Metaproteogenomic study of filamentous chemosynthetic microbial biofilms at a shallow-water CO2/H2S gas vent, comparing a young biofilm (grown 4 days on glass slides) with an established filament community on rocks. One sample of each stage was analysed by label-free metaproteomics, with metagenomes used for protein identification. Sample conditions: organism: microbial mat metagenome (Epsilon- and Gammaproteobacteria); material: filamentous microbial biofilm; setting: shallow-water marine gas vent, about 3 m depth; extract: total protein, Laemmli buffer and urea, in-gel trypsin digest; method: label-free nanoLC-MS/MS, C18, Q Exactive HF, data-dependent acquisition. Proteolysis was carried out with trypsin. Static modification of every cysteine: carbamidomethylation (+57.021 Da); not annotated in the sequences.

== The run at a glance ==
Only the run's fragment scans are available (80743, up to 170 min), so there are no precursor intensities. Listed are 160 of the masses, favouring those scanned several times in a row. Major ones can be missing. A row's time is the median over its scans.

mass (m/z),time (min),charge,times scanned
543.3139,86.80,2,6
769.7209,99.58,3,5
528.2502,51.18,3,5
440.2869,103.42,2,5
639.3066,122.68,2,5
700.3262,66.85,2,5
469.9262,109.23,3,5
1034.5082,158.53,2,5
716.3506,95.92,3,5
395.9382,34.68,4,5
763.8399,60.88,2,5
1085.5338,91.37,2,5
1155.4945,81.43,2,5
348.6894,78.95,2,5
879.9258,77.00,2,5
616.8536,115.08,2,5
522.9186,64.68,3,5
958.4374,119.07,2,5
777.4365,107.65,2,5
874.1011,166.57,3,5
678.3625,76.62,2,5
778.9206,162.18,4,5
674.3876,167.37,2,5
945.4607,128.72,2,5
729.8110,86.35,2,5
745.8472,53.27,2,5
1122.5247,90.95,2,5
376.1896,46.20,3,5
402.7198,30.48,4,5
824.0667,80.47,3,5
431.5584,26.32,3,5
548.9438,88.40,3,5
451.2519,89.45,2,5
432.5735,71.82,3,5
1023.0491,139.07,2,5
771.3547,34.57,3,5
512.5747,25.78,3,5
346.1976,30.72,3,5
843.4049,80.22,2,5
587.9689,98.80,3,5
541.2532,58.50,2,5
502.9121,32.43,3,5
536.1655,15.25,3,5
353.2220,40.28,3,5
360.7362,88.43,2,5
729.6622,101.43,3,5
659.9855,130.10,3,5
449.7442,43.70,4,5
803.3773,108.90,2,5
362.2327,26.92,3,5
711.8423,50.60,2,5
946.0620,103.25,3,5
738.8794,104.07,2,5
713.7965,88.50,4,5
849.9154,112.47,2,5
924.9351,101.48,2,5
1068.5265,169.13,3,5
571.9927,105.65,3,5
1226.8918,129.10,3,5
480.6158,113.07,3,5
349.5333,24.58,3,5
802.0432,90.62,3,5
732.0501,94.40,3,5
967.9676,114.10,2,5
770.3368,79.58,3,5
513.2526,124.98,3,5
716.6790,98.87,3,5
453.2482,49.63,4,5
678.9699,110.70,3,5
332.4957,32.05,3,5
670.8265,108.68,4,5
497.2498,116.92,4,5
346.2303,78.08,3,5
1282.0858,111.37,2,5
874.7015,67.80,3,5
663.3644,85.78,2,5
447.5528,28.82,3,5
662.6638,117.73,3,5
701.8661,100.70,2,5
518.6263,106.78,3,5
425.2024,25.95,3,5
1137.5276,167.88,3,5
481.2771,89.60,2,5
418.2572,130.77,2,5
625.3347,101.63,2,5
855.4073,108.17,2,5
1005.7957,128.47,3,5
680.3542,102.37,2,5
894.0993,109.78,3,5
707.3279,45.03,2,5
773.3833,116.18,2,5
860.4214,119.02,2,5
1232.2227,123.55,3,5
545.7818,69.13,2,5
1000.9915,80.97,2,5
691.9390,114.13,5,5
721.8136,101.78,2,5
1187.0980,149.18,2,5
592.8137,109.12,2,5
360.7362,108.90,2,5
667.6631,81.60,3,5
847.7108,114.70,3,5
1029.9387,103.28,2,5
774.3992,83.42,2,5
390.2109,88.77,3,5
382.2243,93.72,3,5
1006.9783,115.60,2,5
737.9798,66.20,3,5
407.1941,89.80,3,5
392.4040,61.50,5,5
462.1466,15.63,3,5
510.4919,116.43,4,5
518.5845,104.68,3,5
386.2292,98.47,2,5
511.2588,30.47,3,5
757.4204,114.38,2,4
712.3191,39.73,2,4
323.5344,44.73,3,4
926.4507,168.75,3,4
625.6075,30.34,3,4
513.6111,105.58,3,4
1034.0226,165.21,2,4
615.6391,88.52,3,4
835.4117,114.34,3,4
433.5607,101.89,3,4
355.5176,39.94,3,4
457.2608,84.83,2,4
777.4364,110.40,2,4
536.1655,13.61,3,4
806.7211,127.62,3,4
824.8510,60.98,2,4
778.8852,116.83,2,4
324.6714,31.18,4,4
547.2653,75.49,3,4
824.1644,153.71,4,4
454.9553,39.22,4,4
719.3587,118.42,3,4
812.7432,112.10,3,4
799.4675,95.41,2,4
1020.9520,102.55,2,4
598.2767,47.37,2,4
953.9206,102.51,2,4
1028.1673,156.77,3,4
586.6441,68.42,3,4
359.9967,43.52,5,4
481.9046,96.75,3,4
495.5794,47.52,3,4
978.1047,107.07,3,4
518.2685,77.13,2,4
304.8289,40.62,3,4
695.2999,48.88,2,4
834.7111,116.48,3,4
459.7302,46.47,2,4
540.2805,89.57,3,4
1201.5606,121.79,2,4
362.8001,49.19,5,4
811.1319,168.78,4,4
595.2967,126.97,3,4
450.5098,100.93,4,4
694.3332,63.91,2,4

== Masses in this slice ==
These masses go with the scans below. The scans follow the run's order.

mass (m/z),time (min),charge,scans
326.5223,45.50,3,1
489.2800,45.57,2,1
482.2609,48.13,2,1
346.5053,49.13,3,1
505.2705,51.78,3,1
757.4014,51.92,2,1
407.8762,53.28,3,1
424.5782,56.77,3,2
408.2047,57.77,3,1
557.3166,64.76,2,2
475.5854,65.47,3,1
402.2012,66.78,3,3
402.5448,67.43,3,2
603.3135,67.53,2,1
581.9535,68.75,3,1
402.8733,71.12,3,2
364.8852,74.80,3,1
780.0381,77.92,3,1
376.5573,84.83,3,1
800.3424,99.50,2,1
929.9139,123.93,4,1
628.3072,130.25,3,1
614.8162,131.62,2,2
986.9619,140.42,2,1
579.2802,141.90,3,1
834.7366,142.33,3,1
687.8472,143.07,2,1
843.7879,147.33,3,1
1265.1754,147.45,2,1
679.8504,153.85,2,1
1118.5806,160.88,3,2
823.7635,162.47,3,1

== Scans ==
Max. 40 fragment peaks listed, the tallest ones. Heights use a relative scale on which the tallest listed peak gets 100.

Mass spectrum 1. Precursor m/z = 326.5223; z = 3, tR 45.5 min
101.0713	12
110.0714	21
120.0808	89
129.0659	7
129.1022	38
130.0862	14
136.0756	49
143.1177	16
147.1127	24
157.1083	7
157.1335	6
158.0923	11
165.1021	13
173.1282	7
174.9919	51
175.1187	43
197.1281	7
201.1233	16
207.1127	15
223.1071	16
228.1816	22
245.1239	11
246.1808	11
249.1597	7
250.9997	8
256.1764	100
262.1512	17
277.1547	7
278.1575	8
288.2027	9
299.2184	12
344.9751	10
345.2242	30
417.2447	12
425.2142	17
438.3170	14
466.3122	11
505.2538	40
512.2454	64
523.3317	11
Peak labels: {"b2-NH3^2": 120.0808, "imm Y": 136.0756, "y1-H2O": 157.1083, "y1-NH3": 158.0923, "internal-IS-CO": 173.1282, "y1": 175.1187, "internal-VP": 197.1281, "internal-IS": 201.1233, "a2": 228.1816, "y2-NH3": 245.1239, "b2": 256.1764, "y2": 262.1512, "y3": 425.2142, "a4": 438.3170, "b4": 466.3122, "y4": 512.2454}
Peptide call: RVPISYSR [0.99]

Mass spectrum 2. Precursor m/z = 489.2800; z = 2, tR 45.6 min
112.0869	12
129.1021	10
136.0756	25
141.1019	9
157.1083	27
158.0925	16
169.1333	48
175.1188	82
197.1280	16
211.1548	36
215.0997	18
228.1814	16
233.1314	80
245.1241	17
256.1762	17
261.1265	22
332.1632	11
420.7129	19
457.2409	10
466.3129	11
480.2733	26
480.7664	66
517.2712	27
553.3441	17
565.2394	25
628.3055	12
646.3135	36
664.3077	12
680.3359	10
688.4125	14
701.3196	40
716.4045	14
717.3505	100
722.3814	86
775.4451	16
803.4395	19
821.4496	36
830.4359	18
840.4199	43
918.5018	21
The same neutral mass as scan 1, at another charge and at about the same time. Recurring here: scan 1's b2, b4 and y1.
Peak labels: {"imm R-NH3": 112.0869, "imm Y": 136.0756, "y1-H2O": 157.1083, "y1-NH3": 158.0925, "y1": 175.1188, "a2": 228.1814, "y2-NH3": 245.1241, "b2": 256.1762, "b4": 466.3129, "p-H2O^2": 480.2733, "p-NH3^2": 480.7664, "b5": 553.3441, "a6": 688.4125, "b6": 716.4045, "y6": 722.3814, "a7": 775.4451, "b7": 803.4395, "y7": 821.4496}
Peptide call: RVPISYSR [0.99]

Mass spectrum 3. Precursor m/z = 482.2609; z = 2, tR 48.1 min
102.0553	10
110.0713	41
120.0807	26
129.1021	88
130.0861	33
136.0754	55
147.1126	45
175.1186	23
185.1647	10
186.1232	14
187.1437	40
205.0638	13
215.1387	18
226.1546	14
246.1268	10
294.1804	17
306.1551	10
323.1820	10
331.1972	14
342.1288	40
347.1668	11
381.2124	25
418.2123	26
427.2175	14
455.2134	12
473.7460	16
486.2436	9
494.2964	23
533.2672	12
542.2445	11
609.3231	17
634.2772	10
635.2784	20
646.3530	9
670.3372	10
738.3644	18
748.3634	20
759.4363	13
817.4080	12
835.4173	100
Peak labels: {"imm E": 102.0553, "imm F": 120.0807, "y1-H2O": 129.1021, "y1-NH3": 130.0861, "y1": 147.1126, "b2": 226.1546, "y2": 294.1804, "internal-PED": 342.1288, "y3": 381.2124, "y7^2": 418.2123, "internal-PEDI": 455.2134, "p-NH3^2": 473.7460, "y4": 494.2964, "internal-PEDIS": 542.2445, "y5": 609.3231, "b6": 670.3372, "y6": 738.3644, "b7": 817.4080, "y7": 835.4173}
Peptide call: KPEDISFK [0.99]

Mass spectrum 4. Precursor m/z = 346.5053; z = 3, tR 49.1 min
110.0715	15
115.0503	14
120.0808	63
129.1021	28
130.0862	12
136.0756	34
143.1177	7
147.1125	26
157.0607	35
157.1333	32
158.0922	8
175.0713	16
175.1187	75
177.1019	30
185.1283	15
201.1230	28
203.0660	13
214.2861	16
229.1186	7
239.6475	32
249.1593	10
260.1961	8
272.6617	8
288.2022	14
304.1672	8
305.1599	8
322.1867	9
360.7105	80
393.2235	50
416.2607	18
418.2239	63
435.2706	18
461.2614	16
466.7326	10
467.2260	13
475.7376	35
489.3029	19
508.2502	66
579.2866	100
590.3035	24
Peak labels: {"imm F": 120.0808, "y1-NH3": 158.0922, "a2": 175.0713, "y1": 175.1187, "internal-DL-CO": 201.1230, "b2": 203.0660, "internal-DL": 229.1186, "y3^2": 239.6475, "y4^2": 304.1672, "y5^2": 360.7105, "y6^2": 418.2239, "y3-NH3": 461.2614, "y7-H2O^2": 466.7326, "y7-NH3^2": 467.2260, "y7^2": 475.7376, "y4-NH3": 590.3035}
Peptide call: SDDLEFRR [0.98]

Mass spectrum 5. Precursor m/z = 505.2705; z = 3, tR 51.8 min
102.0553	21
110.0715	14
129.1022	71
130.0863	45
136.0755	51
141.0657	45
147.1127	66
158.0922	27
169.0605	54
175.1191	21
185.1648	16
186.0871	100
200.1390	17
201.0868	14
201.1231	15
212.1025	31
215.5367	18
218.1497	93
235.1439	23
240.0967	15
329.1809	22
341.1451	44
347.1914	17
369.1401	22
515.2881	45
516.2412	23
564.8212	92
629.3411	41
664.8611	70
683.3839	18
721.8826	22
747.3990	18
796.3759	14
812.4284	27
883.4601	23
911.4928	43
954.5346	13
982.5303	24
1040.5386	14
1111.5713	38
Peak labels: {"imm E": 102.0553, "y1-H2O": 129.1022, "y1-NH3": 130.0863, "y1": 147.1127, "a2": 158.0922, "b2-NH3": 169.0605, "b2": 186.0871, "y2-H2O": 200.1390, "internal-AE": 201.0868, "y2-NH3": 201.1231, "y2": 218.1497, "b3-NH3": 240.0967, "y3-H2O": 329.1809, "y3": 347.1914, "b4-NH3": 369.1401, "y10^2": 515.2881, "y11^2": 564.8212, "y12^2": 629.3411, "y13^2": 664.8611, "y14^2": 721.8826}
Peptide call: ANAEVLRGEGAVEAK [0.99]

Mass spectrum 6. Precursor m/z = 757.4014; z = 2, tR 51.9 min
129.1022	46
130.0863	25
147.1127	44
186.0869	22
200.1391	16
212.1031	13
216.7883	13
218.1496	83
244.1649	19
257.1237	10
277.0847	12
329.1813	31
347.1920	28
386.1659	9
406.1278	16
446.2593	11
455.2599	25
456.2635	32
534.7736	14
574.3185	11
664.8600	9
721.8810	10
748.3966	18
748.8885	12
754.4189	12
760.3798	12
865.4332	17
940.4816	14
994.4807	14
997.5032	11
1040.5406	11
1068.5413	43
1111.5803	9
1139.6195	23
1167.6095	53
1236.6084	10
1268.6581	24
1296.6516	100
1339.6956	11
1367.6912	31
Same neutral mass as scan 5, at another charge and at about the same time. Shared peaks include scan 5's b2, y1, y2, y3, y13^2 and y14^2.
Peak labels: {"y1-H2O": 129.1022, "y1-NH3": 130.0863, "y1": 147.1127, "b2": 186.0869, "y2-H2O": 200.1391, "y2": 218.1496, "b3": 257.1237, "y3-H2O": 329.1813, "y3": 347.1920, "b4": 386.1659, "y4": 446.2593, "b11^2": 534.7736, "y6": 574.3185, "y13^2": 664.8600, "y14^2": 721.8810, "p-H2O^2": 748.3966, "p-NH3^2": 748.8885, "b7": 754.4189, "y8": 760.3798, "b9": 940.4816, "b10": 997.5032, "a11": 1040.5406, "b11": 1068.5413, "a12": 1139.6195, "b12": 1167.6095, "a13": 1268.6581, "b13": 1296.6516, "a14": 1339.6956, "b14": 1367.6912}
Peptide call: ANAEVLRGEGAVEAK [0.99]

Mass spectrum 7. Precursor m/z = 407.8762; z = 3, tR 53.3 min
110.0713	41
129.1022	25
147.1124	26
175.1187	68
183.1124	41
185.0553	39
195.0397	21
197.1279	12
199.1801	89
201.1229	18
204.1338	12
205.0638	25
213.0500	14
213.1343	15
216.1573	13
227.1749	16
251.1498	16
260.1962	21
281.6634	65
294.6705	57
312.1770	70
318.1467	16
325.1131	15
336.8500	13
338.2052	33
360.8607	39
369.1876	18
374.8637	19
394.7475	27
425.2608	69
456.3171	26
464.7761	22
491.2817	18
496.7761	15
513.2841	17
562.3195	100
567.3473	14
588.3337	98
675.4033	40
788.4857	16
Peak labels: {"imm H": 110.0713, "y1": 175.1187, "internal-LL-CO": 199.1801, "internal-GM(ox)": 205.0638, "b2-NH3": 213.0500, "y3^2": 213.1343, "internal-LL": 227.1749, "internal-LH": 251.1498, "y4^2": 281.6634, "y2": 312.1770, "internal-GM(ox)L": 318.1467, "y5^2": 338.2052, "y6^2": 394.7475, "y3": 425.2608, "y8-CH4SO^2": 464.7761, "y8^2": 496.7761, "y4": 562.3195, "y5": 675.4033, "y6": 788.4857}
Peptide call: DNGM(ox)LLHIHR [0.99]

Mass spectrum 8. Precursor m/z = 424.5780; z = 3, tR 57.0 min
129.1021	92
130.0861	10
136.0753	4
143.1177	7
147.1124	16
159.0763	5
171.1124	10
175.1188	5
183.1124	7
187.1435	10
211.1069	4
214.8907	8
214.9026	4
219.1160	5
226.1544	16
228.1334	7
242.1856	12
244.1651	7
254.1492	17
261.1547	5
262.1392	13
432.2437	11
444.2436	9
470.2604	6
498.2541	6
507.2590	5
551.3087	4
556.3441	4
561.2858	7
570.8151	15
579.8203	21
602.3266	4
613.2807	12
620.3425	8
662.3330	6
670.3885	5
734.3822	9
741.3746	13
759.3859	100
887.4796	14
Peak labels: {"y1-H2O": 129.1021, "y1-NH3": 130.0861, "a2": 143.1177, "y1": 147.1124, "internal-GT": 159.0763, "b2": 171.1124, "internal-KP": 226.1544, "internal-LK": 242.1856, "a3": 244.1651, "b3-H2O": 254.1492, "y2": 262.1392, "y4": 432.2437, "y8^2": 444.2436, "internal-PTQ(deam)GL": 498.2541, "y10^2": 551.3087, "y5": 561.2858, "y11-H2O^2": 570.8151, "y11^2": 579.8203, "internal-PTQ(deam)GLD": 613.2807, "y6": 662.3330, "y7-H2O": 741.3746, "y7": 759.3859, "y8": 887.4796}
Peptide call: IGTLKPTQ(deam)GLDK [0.99]

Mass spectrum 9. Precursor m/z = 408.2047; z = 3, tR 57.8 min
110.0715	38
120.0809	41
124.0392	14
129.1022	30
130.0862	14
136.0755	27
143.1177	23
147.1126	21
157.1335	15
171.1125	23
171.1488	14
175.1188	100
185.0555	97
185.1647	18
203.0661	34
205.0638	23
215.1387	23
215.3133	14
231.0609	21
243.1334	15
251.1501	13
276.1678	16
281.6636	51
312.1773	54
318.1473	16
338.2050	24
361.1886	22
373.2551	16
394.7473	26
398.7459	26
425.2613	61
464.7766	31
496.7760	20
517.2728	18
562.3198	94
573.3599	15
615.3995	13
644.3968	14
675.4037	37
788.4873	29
Relative to scan 7, this peptide measures about 0.99 Da heavier. The peaks in common include that scan's y3, y4, y4^2, y5, y5^2, y6, y6^2 and y8^2.
Peak labels: {"imm H": 110.0715, "y1": 175.1188, "a2": 203.0661, "internal-GM(ox)": 205.0638, "b2": 231.0609, "internal-LH": 251.1501, "y4^2": 281.6636, "y2": 312.1773, "internal-GM(ox)L": 318.1473, "y5^2": 338.2050, "y6^2": 394.7473, "y3": 425.2613, "y8-CH4SO^2": 464.7766, "y8^2": 496.7760, "y4": 562.3198, "y5": 675.4037, "y6": 788.4873}
Peptide call: DN(deam)GM(ox)LLHIHR [0.98]

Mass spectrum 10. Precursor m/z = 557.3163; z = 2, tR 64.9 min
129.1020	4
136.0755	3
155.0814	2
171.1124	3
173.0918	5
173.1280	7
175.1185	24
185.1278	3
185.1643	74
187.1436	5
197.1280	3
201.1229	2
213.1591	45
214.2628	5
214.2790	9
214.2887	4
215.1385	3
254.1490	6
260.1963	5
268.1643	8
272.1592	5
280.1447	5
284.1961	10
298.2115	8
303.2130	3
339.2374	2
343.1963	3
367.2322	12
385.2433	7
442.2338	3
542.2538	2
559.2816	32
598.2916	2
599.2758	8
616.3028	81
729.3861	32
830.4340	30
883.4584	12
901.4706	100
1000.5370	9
Peak labels: {"internal-GP": 155.0814, "internal-VA": 171.1124, "internal-AT": 173.0918, "y1": 175.1185, "a2": 185.1643, "internal-TL-CO": 187.1436, "internal-TL-H2O": 197.1280, "b2": 213.1591, "internal-TL": 215.1385, "internal-VAT-H2O": 254.1490, "internal-LGP": 268.1643, "internal-VAT": 272.1592, "y5^2": 280.1447, "b3": 284.1961, "internal-ATLG": 343.1963, "b4-H2O": 367.2322, "b4": 385.2433, "y9-H2O^2": 442.2338, "y5-NH3": 542.2538, "y5": 559.2816, "y6-H2O": 598.2916, "y6-NH3": 599.2758, "y6": 616.3028, "y7": 729.3861, "y8": 830.4340, "y9-H2O": 883.4584, "y9": 901.4706, "y10": 1000.5370}
Peptide call: IVATLGPATDR [0.99]

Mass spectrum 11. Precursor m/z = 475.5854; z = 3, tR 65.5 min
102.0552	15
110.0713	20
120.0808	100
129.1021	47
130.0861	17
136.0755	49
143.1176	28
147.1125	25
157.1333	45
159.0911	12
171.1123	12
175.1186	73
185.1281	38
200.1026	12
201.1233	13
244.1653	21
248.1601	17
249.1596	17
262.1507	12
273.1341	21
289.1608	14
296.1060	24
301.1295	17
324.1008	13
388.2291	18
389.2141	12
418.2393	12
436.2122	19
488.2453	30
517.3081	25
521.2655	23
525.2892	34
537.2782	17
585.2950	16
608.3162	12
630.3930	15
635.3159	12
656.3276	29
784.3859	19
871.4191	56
Peak labels: {"imm H": 110.0713, "internal-GL-CO": 143.1176, "a2": 157.1333, "internal-GL": 171.1123, "y1": 175.1186, "b2": 185.1281, "internal-AAG": 200.1026, "internal-LS": 201.1233, "y2": 289.1608, "y3": 388.2291, "y7^2": 436.2122, "y9^2": 521.2655, "y4": 525.2892, "y11^2": 585.2950, "y5": 656.3276, "y6": 784.3859, "y7": 871.4191}
Peptide call: LAAGAGLSQMHVNR [0.99]

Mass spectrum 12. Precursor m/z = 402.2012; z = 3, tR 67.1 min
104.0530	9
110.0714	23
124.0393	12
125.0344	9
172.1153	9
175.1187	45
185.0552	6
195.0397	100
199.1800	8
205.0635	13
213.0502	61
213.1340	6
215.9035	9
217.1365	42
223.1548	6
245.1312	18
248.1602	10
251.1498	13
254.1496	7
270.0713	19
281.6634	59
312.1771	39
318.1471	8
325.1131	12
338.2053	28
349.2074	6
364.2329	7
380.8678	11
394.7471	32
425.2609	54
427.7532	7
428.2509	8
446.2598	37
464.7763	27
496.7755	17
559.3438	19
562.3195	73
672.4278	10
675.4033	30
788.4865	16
Compared with scan 7, the neutral mass is about 17.03 Da lighter. Shared peaks include that scan's y3^2, y4, y4^2, y5, y5^2, y6, y6^2 and y8^2.
Peak labels: {"imm M": 104.0530, "imm H": 110.0714, "y1": 175.1187, "a2": 185.0552, "b2-H2O": 195.0397, "internal-GM(ox)": 205.0635, "b2": 213.0502, "y3^2": 213.1340, "internal-LH-CO": 223.1548, "internal-LH": 251.1498, "b3": 270.0713, "y4^2": 281.6634, "y2": 312.1771, "internal-GM(ox)L": 318.1471, "y5^2": 338.2053, "internal-LLH": 364.2329, "p-CH4SO^3": 380.8678, "y6^2": 394.7471, "y3": 425.2609, "y8-CH4SO^2": 464.7763, "y8^2": 496.7755, "y4": 562.3195, "y5": 675.4033, "y6": 788.4865}
Peptide call: DN(-nh3)GM(ox)LLHIHR [0.75]; or another sequence or form [0.25]

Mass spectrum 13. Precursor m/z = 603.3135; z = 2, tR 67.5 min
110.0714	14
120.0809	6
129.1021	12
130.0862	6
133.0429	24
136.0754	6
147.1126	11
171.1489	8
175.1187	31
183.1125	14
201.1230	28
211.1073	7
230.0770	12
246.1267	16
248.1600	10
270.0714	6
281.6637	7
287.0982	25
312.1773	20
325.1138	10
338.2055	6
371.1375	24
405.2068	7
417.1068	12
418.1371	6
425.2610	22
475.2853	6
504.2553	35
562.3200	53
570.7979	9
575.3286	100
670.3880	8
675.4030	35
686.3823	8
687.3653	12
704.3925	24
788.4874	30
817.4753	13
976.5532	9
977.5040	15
Against scan 7, this peptide measures about 15.99 Da lighter. The peaks in common include that scan's y1, y2, y3, y4, y5, y5^2 and y6.
Peak labels: {"imm H": 110.0714, "y1": 175.1187, "b2": 230.0770, "b3-NH3": 270.0714, "b3": 287.0982, "y2": 312.1773, "y5^2": 338.2055, "b4": 418.1371, "y3": 425.2610, "y4": 562.3200, "y5": 675.4030, "y6": 788.4874, "y8": 976.5532}
Peptide call: DNGMLLHIHR [0.99]

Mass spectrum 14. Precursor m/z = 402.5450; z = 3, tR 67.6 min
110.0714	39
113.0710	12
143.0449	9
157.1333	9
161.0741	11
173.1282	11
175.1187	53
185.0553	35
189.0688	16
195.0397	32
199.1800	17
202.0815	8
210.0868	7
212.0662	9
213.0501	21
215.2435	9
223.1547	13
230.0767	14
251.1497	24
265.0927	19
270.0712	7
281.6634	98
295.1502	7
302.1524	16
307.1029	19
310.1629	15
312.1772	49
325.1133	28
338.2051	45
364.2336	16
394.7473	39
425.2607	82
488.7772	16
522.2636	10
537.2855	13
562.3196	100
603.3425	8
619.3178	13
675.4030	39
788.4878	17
Same neutral mass as scan 13, in a different charge state and at about the same time. Shared peaks include that scan's b2, y1, y2, y3, y4, y5, y5^2 and y6.
Peak labels: {"imm H": 110.0714, "internal-GM-CO": 161.0741, "y1": 175.1187, "internal-GM": 189.0688, "a2": 202.0815, "b2-H2O": 212.0662, "b2-NH3": 213.0501, "internal-LH-CO": 223.1547, "b2": 230.0767, "internal-LH": 251.1497, "b3-NH3": 270.0712, "y4^2": 281.6634, "y2-NH3": 295.1502, "internal-GML": 302.1524, "y2": 312.1772, "y5^2": 338.2051, "internal-LLH": 364.2336, "y6^2": 394.7473, "y3": 425.2607, "y8^2": 488.7772, "y9-NH3^2": 537.2855, "y4": 562.3196, "y5": 675.4030, "y6": 788.4878}
Peptide call: DNGMLLHIHR [0.99]

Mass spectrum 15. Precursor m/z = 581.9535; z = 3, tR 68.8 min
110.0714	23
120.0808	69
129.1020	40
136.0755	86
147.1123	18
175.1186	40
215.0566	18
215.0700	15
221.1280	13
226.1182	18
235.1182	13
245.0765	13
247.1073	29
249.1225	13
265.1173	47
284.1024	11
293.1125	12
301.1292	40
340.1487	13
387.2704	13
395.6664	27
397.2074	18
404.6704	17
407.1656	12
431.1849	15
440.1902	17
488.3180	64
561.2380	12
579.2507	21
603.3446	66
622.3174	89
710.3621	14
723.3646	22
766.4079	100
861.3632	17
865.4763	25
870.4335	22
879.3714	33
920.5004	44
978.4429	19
Peak labels: {"imm H": 110.0714, "imm Y": 136.0755, "y1": 175.1186, "internal-HP": 235.1182, "b2": 301.1292, "y3": 387.2704, "b7-H2O^2": 395.6664, "b7^2": 404.6704, "internal-PHGD": 407.1656, "b8-H2O^2": 431.1849, "b8^2": 440.1902, "y4": 488.3180, "internal-PHGDTA": 579.2507, "y5": 603.3446, "y6": 766.4079, "b8-H2O": 861.3632, "y7": 865.4763, "b8": 879.3714, "b9": 978.4429}
Peptide call: YHPHGDTAVYDTIVR [0.99]

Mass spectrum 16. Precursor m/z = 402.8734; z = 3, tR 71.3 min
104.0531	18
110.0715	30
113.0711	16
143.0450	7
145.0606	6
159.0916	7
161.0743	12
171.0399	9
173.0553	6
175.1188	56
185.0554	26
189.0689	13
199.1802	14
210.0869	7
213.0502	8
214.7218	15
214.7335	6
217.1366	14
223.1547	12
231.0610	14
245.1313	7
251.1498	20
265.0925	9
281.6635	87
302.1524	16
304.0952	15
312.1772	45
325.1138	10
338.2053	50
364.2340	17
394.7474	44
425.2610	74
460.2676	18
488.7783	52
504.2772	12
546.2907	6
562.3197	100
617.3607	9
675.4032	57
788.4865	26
Compared with scan 14, the neutral mass is about 0.99 Da heavier. The peaks in common include that scan's y3, y4, y4^2, y5, y5^2, y6, y6^2 and y8^2. Moved by the same mass: that scan's b2 to 231.0610.
Peak labels: {"imm M": 104.0531, "imm H": 110.0715, "internal-N(deam)G-CO": 145.0606, "internal-GM-CO": 161.0743, "internal-N(deam)G": 173.0553, "y1": 175.1188, "internal-GM": 189.0689, "b2-H2O": 213.0502, "internal-ML-CO": 217.1366, "internal-LH-CO": 223.1547, "b2": 231.0610, "internal-ML": 245.1313, "internal-LH": 251.1498, "y4^2": 281.6635, "internal-GML": 302.1524, "internal-N(deam)GM": 304.0952, "y2": 312.1772, "y5^2": 338.2053, "internal-LLH": 364.2340, "y6^2": 394.7474, "y3": 425.2610, "y7^2": 460.2676, "y8^2": 488.7783, "y9^2": 546.2907, "y4": 562.3197, "y5": 675.4032, "y6": 788.4865}
Peptide call: DN(deam)GMLLHIHR [0.99]

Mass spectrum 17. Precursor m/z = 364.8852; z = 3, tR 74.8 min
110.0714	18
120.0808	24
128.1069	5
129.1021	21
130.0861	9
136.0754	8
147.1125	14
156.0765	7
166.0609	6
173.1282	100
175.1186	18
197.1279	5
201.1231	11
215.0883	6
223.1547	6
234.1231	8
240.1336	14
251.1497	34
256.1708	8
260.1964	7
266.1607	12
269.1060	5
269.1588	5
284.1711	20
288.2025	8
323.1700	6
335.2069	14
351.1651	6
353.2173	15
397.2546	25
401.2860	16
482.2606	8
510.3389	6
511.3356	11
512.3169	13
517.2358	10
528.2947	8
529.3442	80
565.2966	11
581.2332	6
Peak labels: {"imm H": 110.0714, "y1-H2O": 129.1021, "y1-NH3": 130.0861, "y1": 147.1125, "b2": 240.1336, "y2-H2O": 266.1607, "y2": 284.1711, "b3-H2O": 335.2069, "b3": 353.2173, "y3": 397.2546, "b4": 482.2606, "y4": 510.3389, "b5-H2O": 565.2966}
Peptide call: (pyro)-QKLETILHK [0.99]

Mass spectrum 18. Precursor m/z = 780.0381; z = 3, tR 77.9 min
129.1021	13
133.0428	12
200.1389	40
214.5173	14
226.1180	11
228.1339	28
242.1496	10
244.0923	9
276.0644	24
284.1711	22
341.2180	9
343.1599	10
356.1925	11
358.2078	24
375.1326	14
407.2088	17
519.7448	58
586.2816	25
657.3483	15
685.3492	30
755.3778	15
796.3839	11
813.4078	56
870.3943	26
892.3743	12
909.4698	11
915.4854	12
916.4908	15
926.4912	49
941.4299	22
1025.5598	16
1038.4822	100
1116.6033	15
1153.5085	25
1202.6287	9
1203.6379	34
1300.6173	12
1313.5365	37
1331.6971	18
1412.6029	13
Peak labels: {"y1-H2O": 129.1021, "imm C(cam)": 133.0428, "internal-QV-CO": 200.1389, "b2-H2O": 226.1180, "internal-QV": 228.1339, "internal-QI": 242.1496, "internal-DQ": 244.0923, "internal-CD": 276.0644, "y2": 284.1711, "internal-VQI": 341.2180, "internal-DQV": 343.1599, "internal-VCD": 375.1326, "b7^2": 407.2088, "y9^2": 519.7448, "b5": 586.2816, "b6": 685.3492, "b7-NH3": 796.3839, "b7": 813.4078, "y7": 870.3943, "b8-NH3": 909.4698, "b8": 926.4912, "y8": 941.4299, "b9": 1025.5598, "y9": 1038.4822, "y10": 1153.5085, "b11": 1300.6173, "y11": 1313.5365, "y12": 1412.6029}
Peptide call: DKDQVVQIVCDPADNT(fo)EVHK [0.85]; or another sequence or form [0.15]

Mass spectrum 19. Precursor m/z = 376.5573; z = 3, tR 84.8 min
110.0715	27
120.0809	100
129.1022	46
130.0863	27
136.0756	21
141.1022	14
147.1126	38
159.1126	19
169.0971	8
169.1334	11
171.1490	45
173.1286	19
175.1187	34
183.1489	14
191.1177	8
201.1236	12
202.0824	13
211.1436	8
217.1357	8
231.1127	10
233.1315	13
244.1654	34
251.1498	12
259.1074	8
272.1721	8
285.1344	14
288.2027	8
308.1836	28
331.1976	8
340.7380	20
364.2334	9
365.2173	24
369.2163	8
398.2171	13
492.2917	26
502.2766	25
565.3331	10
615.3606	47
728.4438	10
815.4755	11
Peak labels: {"imm H": 110.0715, "imm F": 120.0809, "y1-H2O": 129.1022, "y1-NH3": 130.0863, "y1": 147.1126, "a2": 171.1490, "y2-NH3": 201.1236, "internal-NS": 202.0824, "internal-IH": 251.1498, "internal-HF": 285.1344, "y5^2": 308.1836, "internal-IIH": 364.2334, "y3": 365.2173, "internal-IHF": 398.2171, "y4": 502.2766, "y5": 615.3606, "y6": 728.4438, "y7": 815.4755}
Peptide call: VVNSIIHFAK [0.98]

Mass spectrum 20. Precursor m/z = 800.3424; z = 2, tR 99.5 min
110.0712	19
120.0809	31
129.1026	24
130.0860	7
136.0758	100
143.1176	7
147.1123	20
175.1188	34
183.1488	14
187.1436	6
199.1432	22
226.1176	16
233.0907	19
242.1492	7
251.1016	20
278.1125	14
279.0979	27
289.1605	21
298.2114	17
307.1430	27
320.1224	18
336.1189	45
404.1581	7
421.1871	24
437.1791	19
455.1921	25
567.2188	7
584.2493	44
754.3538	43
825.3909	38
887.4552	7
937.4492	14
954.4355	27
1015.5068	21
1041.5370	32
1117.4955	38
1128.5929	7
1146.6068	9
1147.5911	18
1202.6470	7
Peak labels: {"imm F": 120.0809, "y1-H2O": 129.1026, "y1-NH3": 130.0860, "imm Y": 136.0758, "y1": 147.1123, "internal-AGI": 242.1492, "a2": 251.1016, "internal-YN": 278.1125, "b2": 279.0979, "y2": 307.1430, "internal-DGF": 320.1224, "b3": 336.1189, "y3-NH3": 404.1581, "y3": 421.1871, "y4-NH3": 567.2188, "y4": 584.2493, "y6": 754.3538, "y7": 825.3909, "y8": 954.4355, "y9": 1117.4955}
Peptide call: YDGFYEAGIYNCK [0.99]

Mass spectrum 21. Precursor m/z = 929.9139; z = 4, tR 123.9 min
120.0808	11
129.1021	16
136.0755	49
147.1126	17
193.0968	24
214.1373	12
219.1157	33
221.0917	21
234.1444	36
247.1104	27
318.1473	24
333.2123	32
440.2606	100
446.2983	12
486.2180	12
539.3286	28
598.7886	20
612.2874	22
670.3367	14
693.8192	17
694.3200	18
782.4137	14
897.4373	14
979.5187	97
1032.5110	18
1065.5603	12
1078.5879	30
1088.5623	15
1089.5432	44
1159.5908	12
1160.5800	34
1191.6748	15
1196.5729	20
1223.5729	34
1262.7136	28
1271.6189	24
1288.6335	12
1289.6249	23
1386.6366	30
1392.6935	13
Peak labels: {"imm F": 120.0808, "imm Y": 136.0755, "a2": 193.0968, "b2": 221.0917, "y4": 440.2606, "y5": 539.3286, "y11^2": 598.7886, "y7": 782.4137, "y8": 897.4373, "y11": 1196.5729, "y13": 1392.6935}
Peptide call: GYVDMMSDELAFTECDPYKAPVPAMDNEVPPAR with an M+1 precursor [0.60]; or another sequence or form [0.40]

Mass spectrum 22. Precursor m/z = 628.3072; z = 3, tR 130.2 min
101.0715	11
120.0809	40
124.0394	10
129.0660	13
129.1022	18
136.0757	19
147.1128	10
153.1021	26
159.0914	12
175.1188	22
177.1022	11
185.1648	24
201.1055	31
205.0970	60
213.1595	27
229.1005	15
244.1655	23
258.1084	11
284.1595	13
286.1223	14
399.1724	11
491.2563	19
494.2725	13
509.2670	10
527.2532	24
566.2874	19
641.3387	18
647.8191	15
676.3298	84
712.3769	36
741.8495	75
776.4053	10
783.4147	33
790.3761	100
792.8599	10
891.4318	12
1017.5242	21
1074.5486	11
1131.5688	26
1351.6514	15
Peak labels: {"imm F": 120.0809, "imm Y": 136.0757, "y1": 175.1188, "a2": 177.1022, "internal-PM-CO": 201.1055, "b2": 205.0970, "internal-PM": 229.1005, "internal-PMG": 286.1223, "y4": 494.2725, "y9^2": 509.2670, "y15^3": 527.2532, "y11^2": 566.2874, "y5": 641.3387, "y12^2": 647.8191, "y13^2": 676.3298, "y6": 712.3769, "y14^2": 741.8495, "y7": 783.4147, "y15^2": 790.3761, "y9": 1017.5242, "y10": 1074.5486, "y11": 1131.5688, "y13": 1351.6514}
Peptide call: FGVPMGYGGPHAAFFATR [0.99]

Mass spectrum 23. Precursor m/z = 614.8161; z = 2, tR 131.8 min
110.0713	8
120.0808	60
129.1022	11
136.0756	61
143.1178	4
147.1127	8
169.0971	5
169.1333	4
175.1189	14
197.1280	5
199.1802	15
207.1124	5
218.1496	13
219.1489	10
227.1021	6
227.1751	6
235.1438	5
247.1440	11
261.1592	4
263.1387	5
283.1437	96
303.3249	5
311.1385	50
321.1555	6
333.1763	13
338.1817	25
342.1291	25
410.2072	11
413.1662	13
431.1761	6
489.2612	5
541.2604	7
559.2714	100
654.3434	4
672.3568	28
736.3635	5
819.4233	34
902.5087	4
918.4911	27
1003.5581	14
Peak labels: {"imm F": 120.0808, "y1-H2O": 129.1022, "imm Y": 136.0756, "y1": 147.1127, "y2": 218.1496, "internal-VF-CO": 219.1489, "internal-PE": 227.1021, "internal-YV-CO": 235.1438, "internal-VF": 247.1440, "internal-FL": 261.1592, "internal-YV": 263.1387, "a2": 283.1437, "b2": 311.1385, "y3": 333.1763, "internal-PED": 342.1291, "b3": 410.2072, "internal-PEDA": 413.1662, "y5-H2O": 541.2604, "y5": 559.2714, "y6-H2O": 654.3434, "y6": 672.3568, "y7": 819.4233, "y8": 918.4911}
Peptide call: FYVFLPEDAK [0.99]

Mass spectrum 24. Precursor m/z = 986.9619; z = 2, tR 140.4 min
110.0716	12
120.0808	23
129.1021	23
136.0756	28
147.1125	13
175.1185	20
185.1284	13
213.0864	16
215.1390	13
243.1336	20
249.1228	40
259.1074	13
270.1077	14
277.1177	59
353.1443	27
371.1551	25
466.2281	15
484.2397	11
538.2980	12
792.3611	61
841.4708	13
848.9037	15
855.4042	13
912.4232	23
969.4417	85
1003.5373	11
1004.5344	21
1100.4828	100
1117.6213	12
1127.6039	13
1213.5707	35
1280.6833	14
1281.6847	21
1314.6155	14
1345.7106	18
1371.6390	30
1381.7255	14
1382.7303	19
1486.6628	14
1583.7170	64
Peak labels: {"imm F": 120.0808, "imm Y": 136.0756, "y1": 175.1185, "internal-PD": 213.0864, "internal-TI": 215.1390, "a2": 249.1228, "b2-H2O": 259.1074, "internal-PDG": 270.1077, "b2": 277.1177, "internal-PDGT": 371.1551, "internal-PDGTI": 484.2397, "y4": 538.2980, "y15^2": 792.3611, "y16^2": 848.9037, "y7": 855.4042, "y8": 912.4232, "y9": 969.4417, "y10": 1100.4828, "y11": 1213.5707, "y12": 1314.6155, "y13": 1371.6390, "y14": 1486.6628, "y15": 1583.7170}
Peptide call: EFLPDGTIMGGGMEYLSR [0.99]

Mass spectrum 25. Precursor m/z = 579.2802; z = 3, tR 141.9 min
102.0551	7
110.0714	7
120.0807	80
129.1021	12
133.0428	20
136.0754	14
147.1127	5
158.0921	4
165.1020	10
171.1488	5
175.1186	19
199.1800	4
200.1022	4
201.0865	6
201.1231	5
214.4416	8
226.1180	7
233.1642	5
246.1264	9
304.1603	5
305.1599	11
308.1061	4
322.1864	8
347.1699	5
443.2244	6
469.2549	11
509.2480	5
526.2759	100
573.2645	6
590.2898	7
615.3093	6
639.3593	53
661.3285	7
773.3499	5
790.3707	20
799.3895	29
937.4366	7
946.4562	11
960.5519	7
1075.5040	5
Peak labels: {"imm E": 102.0551, "imm F": 120.0807, "imm C(cam)": 133.0428, "y1-NH3": 158.0921, "y1": 175.1186, "internal-AQ": 200.1022, "internal-AE": 201.0865, "b2-H2O": 226.1180, "y2-NH3": 305.1599, "internal-FC": 308.1061, "y2": 322.1864, "internal-AQF": 347.1699, "b4": 443.2244, "y3": 469.2549, "y4-NH3": 509.2480, "y4": 526.2759, "b5-NH3": 573.2645, "b5": 590.2898, "y5": 639.3593, "b6": 661.3285, "b7-NH3": 773.3499, "b7": 790.3707, "y6": 799.3895, "b8": 937.4366, "y7": 946.4562, "y8": 1075.5040}
Peptide call: DKAQFAEFCIGFFR [0.95]

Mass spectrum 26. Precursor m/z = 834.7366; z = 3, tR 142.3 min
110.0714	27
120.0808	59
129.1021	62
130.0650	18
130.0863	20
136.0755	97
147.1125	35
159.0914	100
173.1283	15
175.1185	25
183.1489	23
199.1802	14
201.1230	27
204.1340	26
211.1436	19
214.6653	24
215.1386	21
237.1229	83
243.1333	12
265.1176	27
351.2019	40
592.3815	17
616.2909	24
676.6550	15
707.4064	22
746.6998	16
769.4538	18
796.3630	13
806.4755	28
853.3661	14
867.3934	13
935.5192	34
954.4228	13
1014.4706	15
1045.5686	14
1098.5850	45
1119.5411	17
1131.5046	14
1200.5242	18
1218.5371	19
Peak labels: {"imm H": 110.0714, "imm F": 120.0808, "y1-H2O": 129.1021, "y1-NH3": 130.0863, "imm Y": 136.0755, "y1": 147.1125, "imm W": 159.0914, "internal-PL-CO": 183.1489, "y2": 204.1340, "internal-PL": 211.1436, "a2": 237.1229, "b2": 265.1176, "y3": 351.2019, "y5": 592.3815, "y6": 707.4064, "y19^3": 746.6998, "y7": 806.4755, "y8": 935.5192, "y17^2": 1014.4706, "y9": 1098.5850, "y19^2": 1119.5411, "b10": 1131.5046, "b11-H2O": 1200.5242, "b11": 1218.5371}
Peptide call: TYPLHGDEFASWYEVDKIFGK [0.99]

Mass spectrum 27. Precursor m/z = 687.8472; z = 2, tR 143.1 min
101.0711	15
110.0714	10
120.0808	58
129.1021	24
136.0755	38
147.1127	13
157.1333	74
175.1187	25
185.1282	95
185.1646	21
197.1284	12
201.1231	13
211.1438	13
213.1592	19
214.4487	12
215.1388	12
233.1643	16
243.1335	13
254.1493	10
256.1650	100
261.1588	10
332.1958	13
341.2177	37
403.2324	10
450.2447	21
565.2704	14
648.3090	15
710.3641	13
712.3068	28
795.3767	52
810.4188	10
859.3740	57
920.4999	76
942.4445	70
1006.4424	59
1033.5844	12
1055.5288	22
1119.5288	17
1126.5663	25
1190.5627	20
Peak labels: {"imm Q": 101.0711, "imm F": 120.0808, "a2": 157.1333, "y1": 175.1187, "b2": 185.1282, "internal-LF-CO": 233.1643, "b3": 256.1650, "internal-LF": 261.1588, "internal-ALF": 332.1958, "y3": 450.2447, "y4": 565.2704, "y5-CH4SO": 648.3090, "y5": 712.3068, "y6-CH4SO": 795.3767, "b7": 810.4188, "y6": 859.3740, "y7-CH4SO": 942.4445, "y7": 1006.4424, "y8-CH4SO": 1055.5288, "y8": 1119.5288, "y9-CH4SO": 1126.5663, "y9": 1190.5627}
Peptide call: ALALFFM(ox)DQFR [0.99]

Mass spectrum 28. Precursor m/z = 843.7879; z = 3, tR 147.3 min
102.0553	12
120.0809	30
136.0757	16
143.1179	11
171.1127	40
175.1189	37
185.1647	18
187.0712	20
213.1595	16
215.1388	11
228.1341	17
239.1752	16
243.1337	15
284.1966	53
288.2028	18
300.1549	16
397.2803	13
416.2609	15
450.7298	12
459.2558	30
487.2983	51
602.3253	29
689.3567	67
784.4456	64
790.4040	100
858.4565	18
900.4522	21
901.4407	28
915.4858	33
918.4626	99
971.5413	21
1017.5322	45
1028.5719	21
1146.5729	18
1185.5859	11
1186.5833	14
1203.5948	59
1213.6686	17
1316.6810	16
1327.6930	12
Peak labels: {"imm E": 102.0553, "a2": 143.1179, "b2": 171.1127, "y1": 175.1189, "internal-GE": 187.0712, "internal-EL-CO": 215.1388, "internal-VQ": 228.1341, "internal-EL": 243.1337, "b3": 284.1966, "y2": 288.2028, "internal-ELG": 300.1549, "b4": 397.2803, "y3": 416.2609, "y8-H2O^2": 450.7298, "y4": 487.2983, "y5": 602.3253, "y6": 689.3567, "y7": 790.4040, "b9": 858.4565, "y8-H2O": 900.4522, "y8-NH3": 901.4407, "y8": 918.4626, "b10": 971.5413, "y9": 1017.5322, "y10": 1146.5729, "y11-H2O": 1185.5859, "y11-H2O+i": 1186.5833, "y11": 1203.5948, "b12": 1213.6686, "y12": 1316.6810}
Peptide call: VAILSTGSELLELGEVQTSDAQIR [0.99]

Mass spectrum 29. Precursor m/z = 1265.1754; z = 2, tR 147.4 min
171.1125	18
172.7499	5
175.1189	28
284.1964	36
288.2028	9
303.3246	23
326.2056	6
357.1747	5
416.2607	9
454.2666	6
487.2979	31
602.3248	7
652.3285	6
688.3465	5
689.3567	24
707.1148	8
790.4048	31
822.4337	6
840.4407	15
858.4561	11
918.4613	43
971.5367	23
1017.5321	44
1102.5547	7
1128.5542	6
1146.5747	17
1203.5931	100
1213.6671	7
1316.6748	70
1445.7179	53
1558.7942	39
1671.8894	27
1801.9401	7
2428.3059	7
Same neutral mass as scan 28, in a different charge state and at about the same time. Shared peaks include that scan's y5, y6, y7, y8, y9, y10, y11 and y12.
Peak labels: {"b2": 171.1125, "y1": 175.1189, "b3": 284.1964, "y2": 288.2028, "internal-EVQ": 357.1747, "y3": 416.2607, "y4": 487.2979, "y5": 602.3248, "y6": 689.3567, "y7": 790.4048, "b9-H2O": 840.4407, "b9": 858.4561, "y8": 918.4613, "b10": 971.5367, "y9": 1017.5321, "y10-H2O": 1128.5542, "y10": 1146.5747, "y11": 1203.5931, "b12": 1213.6671, "y12": 1316.6748, "y13": 1445.7179, "y14": 1558.7942, "y15": 1671.8894}
Peptide call: VAILSTGSELLELGEVQTSDAQIR [0.99]

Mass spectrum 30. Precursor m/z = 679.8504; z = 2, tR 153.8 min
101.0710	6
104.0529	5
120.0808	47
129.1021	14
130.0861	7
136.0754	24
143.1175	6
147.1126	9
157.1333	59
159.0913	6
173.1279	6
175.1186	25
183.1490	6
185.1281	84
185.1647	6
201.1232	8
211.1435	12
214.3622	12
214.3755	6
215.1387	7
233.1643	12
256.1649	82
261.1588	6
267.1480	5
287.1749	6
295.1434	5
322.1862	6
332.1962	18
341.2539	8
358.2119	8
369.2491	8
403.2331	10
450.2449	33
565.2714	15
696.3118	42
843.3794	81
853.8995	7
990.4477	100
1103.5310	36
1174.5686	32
Against scan 27, this peptide measures about 15.99 Da lighter. The peaks in common include scan 27's b2, b3, y1, y3 and y4. Moved by the same mass: that scan's y5 to 696.3118, y6 to 843.3794, y7 to 990.4477, y8 to 1103.5310, y9 to 1174.5686.
Peak labels: {"imm Q": 101.0710, "imm M": 104.0529, "imm F": 120.0808, "a2": 157.1333, "y1": 175.1186, "b2": 185.1281, "internal-LF-CO": 233.1643, "b3": 256.1649, "internal-LF": 261.1588, "internal-FF-CO": 267.1480, "internal-FF": 295.1434, "y2": 322.1862, "internal-ALF": 332.1962, "a4": 341.2539, "b4": 369.2491, "y3": 450.2449, "y4": 565.2714, "y5": 696.3118, "y6": 843.3794, "y7": 990.4477, "y8": 1103.5310, "y9": 1174.5686}
Peptide call: ALALFFMDQFR [0.99]

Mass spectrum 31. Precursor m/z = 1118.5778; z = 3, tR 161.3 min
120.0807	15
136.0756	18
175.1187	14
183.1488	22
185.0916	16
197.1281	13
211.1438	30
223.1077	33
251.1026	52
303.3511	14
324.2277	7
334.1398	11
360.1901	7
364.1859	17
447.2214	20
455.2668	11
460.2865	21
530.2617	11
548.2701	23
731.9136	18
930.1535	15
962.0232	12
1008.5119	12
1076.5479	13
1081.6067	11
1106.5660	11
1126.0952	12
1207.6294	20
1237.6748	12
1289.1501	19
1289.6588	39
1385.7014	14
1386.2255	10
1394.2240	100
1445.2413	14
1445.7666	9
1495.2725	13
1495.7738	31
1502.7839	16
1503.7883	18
Peak labels: {"imm Y": 136.0756, "y1": 175.1187, "internal-PI-CO": 183.1488, "internal-PI": 211.1438, "a2": 223.1077, "b2": 251.1026, "b3": 364.1859, "b4-H2O": 447.2214, "y4": 460.2865, "b5-H2O": 548.2701, "y18^2": 962.0232, "y20^2": 1076.5479, "y21^2": 1126.0952, "y22^2": 1207.6294, "y11": 1237.6748, "y23^2": 1289.1501, "y23^2+i": 1289.6588, "y25-NH3^2": 1385.7014, "y25^2": 1394.2240, "y13": 1445.7666, "y27^2": 1495.2725, "y27^2+i": 1495.7738, "y14": 1502.7839, "y14+i": 1503.7883}
Peptide call: SYITTPIYYVNDVAHIGHAYTTIIADTLAR with an M+1 precursor [0.90]

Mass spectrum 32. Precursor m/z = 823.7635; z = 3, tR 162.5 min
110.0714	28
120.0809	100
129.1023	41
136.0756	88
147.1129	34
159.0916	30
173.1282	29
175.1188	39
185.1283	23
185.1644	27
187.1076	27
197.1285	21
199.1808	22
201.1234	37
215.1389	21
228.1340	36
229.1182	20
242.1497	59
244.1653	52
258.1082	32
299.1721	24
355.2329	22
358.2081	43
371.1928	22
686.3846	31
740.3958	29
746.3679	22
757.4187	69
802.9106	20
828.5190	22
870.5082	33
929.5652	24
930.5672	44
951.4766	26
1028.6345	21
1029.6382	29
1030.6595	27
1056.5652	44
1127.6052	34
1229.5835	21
Peak labels: {"y1-H2O": 129.1023, "y1": 147.1129, "b2": 242.1497, "y2": 244.1653, "internal-ADA": 258.1082, "internal-IAN": 299.1721, "b3": 355.2329, "y3": 358.2081, "internal-IQE": 371.1928, "y6": 686.3846, "b6": 740.3958, "y7": 757.4187, "y8": 870.5082, "y10": 1056.5652, "y11": 1127.6052, "b10": 1229.5835}
Peptide call: LQIQEQMTEQIADAIANTINPK [0.99]

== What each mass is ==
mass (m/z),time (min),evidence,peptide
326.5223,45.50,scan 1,RVPISYSR
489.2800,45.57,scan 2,RVPISYSR
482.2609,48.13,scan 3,KPEDISFK
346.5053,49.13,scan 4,SDDLEFRR
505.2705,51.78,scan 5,ANAEVLRGEGAVEAK
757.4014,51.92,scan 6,ANAEVLRGEGAVEAK
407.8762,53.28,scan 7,DNGM(ox)LLHIHR
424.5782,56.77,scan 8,IGTLKPTQ(deam)GLDK
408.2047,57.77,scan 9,DN(deam)GM(ox)LLHIHR
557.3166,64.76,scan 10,IVATLGPATDR
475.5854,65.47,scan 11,LAAGAGLSQMHVNR
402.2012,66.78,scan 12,DN(-nh3)GM(ox)LLHIHR (uncertain)
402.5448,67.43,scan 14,DNGMLLHIHR
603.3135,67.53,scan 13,DNGMLLHIHR
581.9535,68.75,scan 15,YHPHGDTAVYDTIVR
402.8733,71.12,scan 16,DN(deam)GMLLHIHR
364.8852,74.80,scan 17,(pyro)-QKLETILHK
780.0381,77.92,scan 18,DKDQVVQIVCDPADNT(fo)EVHK
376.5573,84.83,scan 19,VVNSIIHFAK
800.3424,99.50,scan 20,YDGFYEAGIYNCK
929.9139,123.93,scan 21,GYVDMMSDELAFTECDPYKAPVPAMDNEVPPAR with an M+1 precursor (uncertain)
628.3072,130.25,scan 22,FGVPMGYGGPHAAFFATR
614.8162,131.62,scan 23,FYVFLPEDAK
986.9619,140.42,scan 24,EFLPDGTIMGGGMEYLSR
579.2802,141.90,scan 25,DKAQFAEFCIGFFR
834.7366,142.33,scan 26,TYPLHGDEFASWYEVDKIFGK
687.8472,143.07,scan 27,ALALFFM(ox)DQFR
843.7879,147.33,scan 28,VAILSTGSELLELGEVQTSDAQIR
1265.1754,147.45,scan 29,VAILSTGSELLELGEVQTSDAQIR
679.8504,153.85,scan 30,ALALFFMDQFR
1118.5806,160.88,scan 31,SYITTPIYYVNDVAHIGHAYTTIIADTLAR with an M+1 precursor
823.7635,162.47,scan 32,LQIQEQMTEQIADAIANTINPK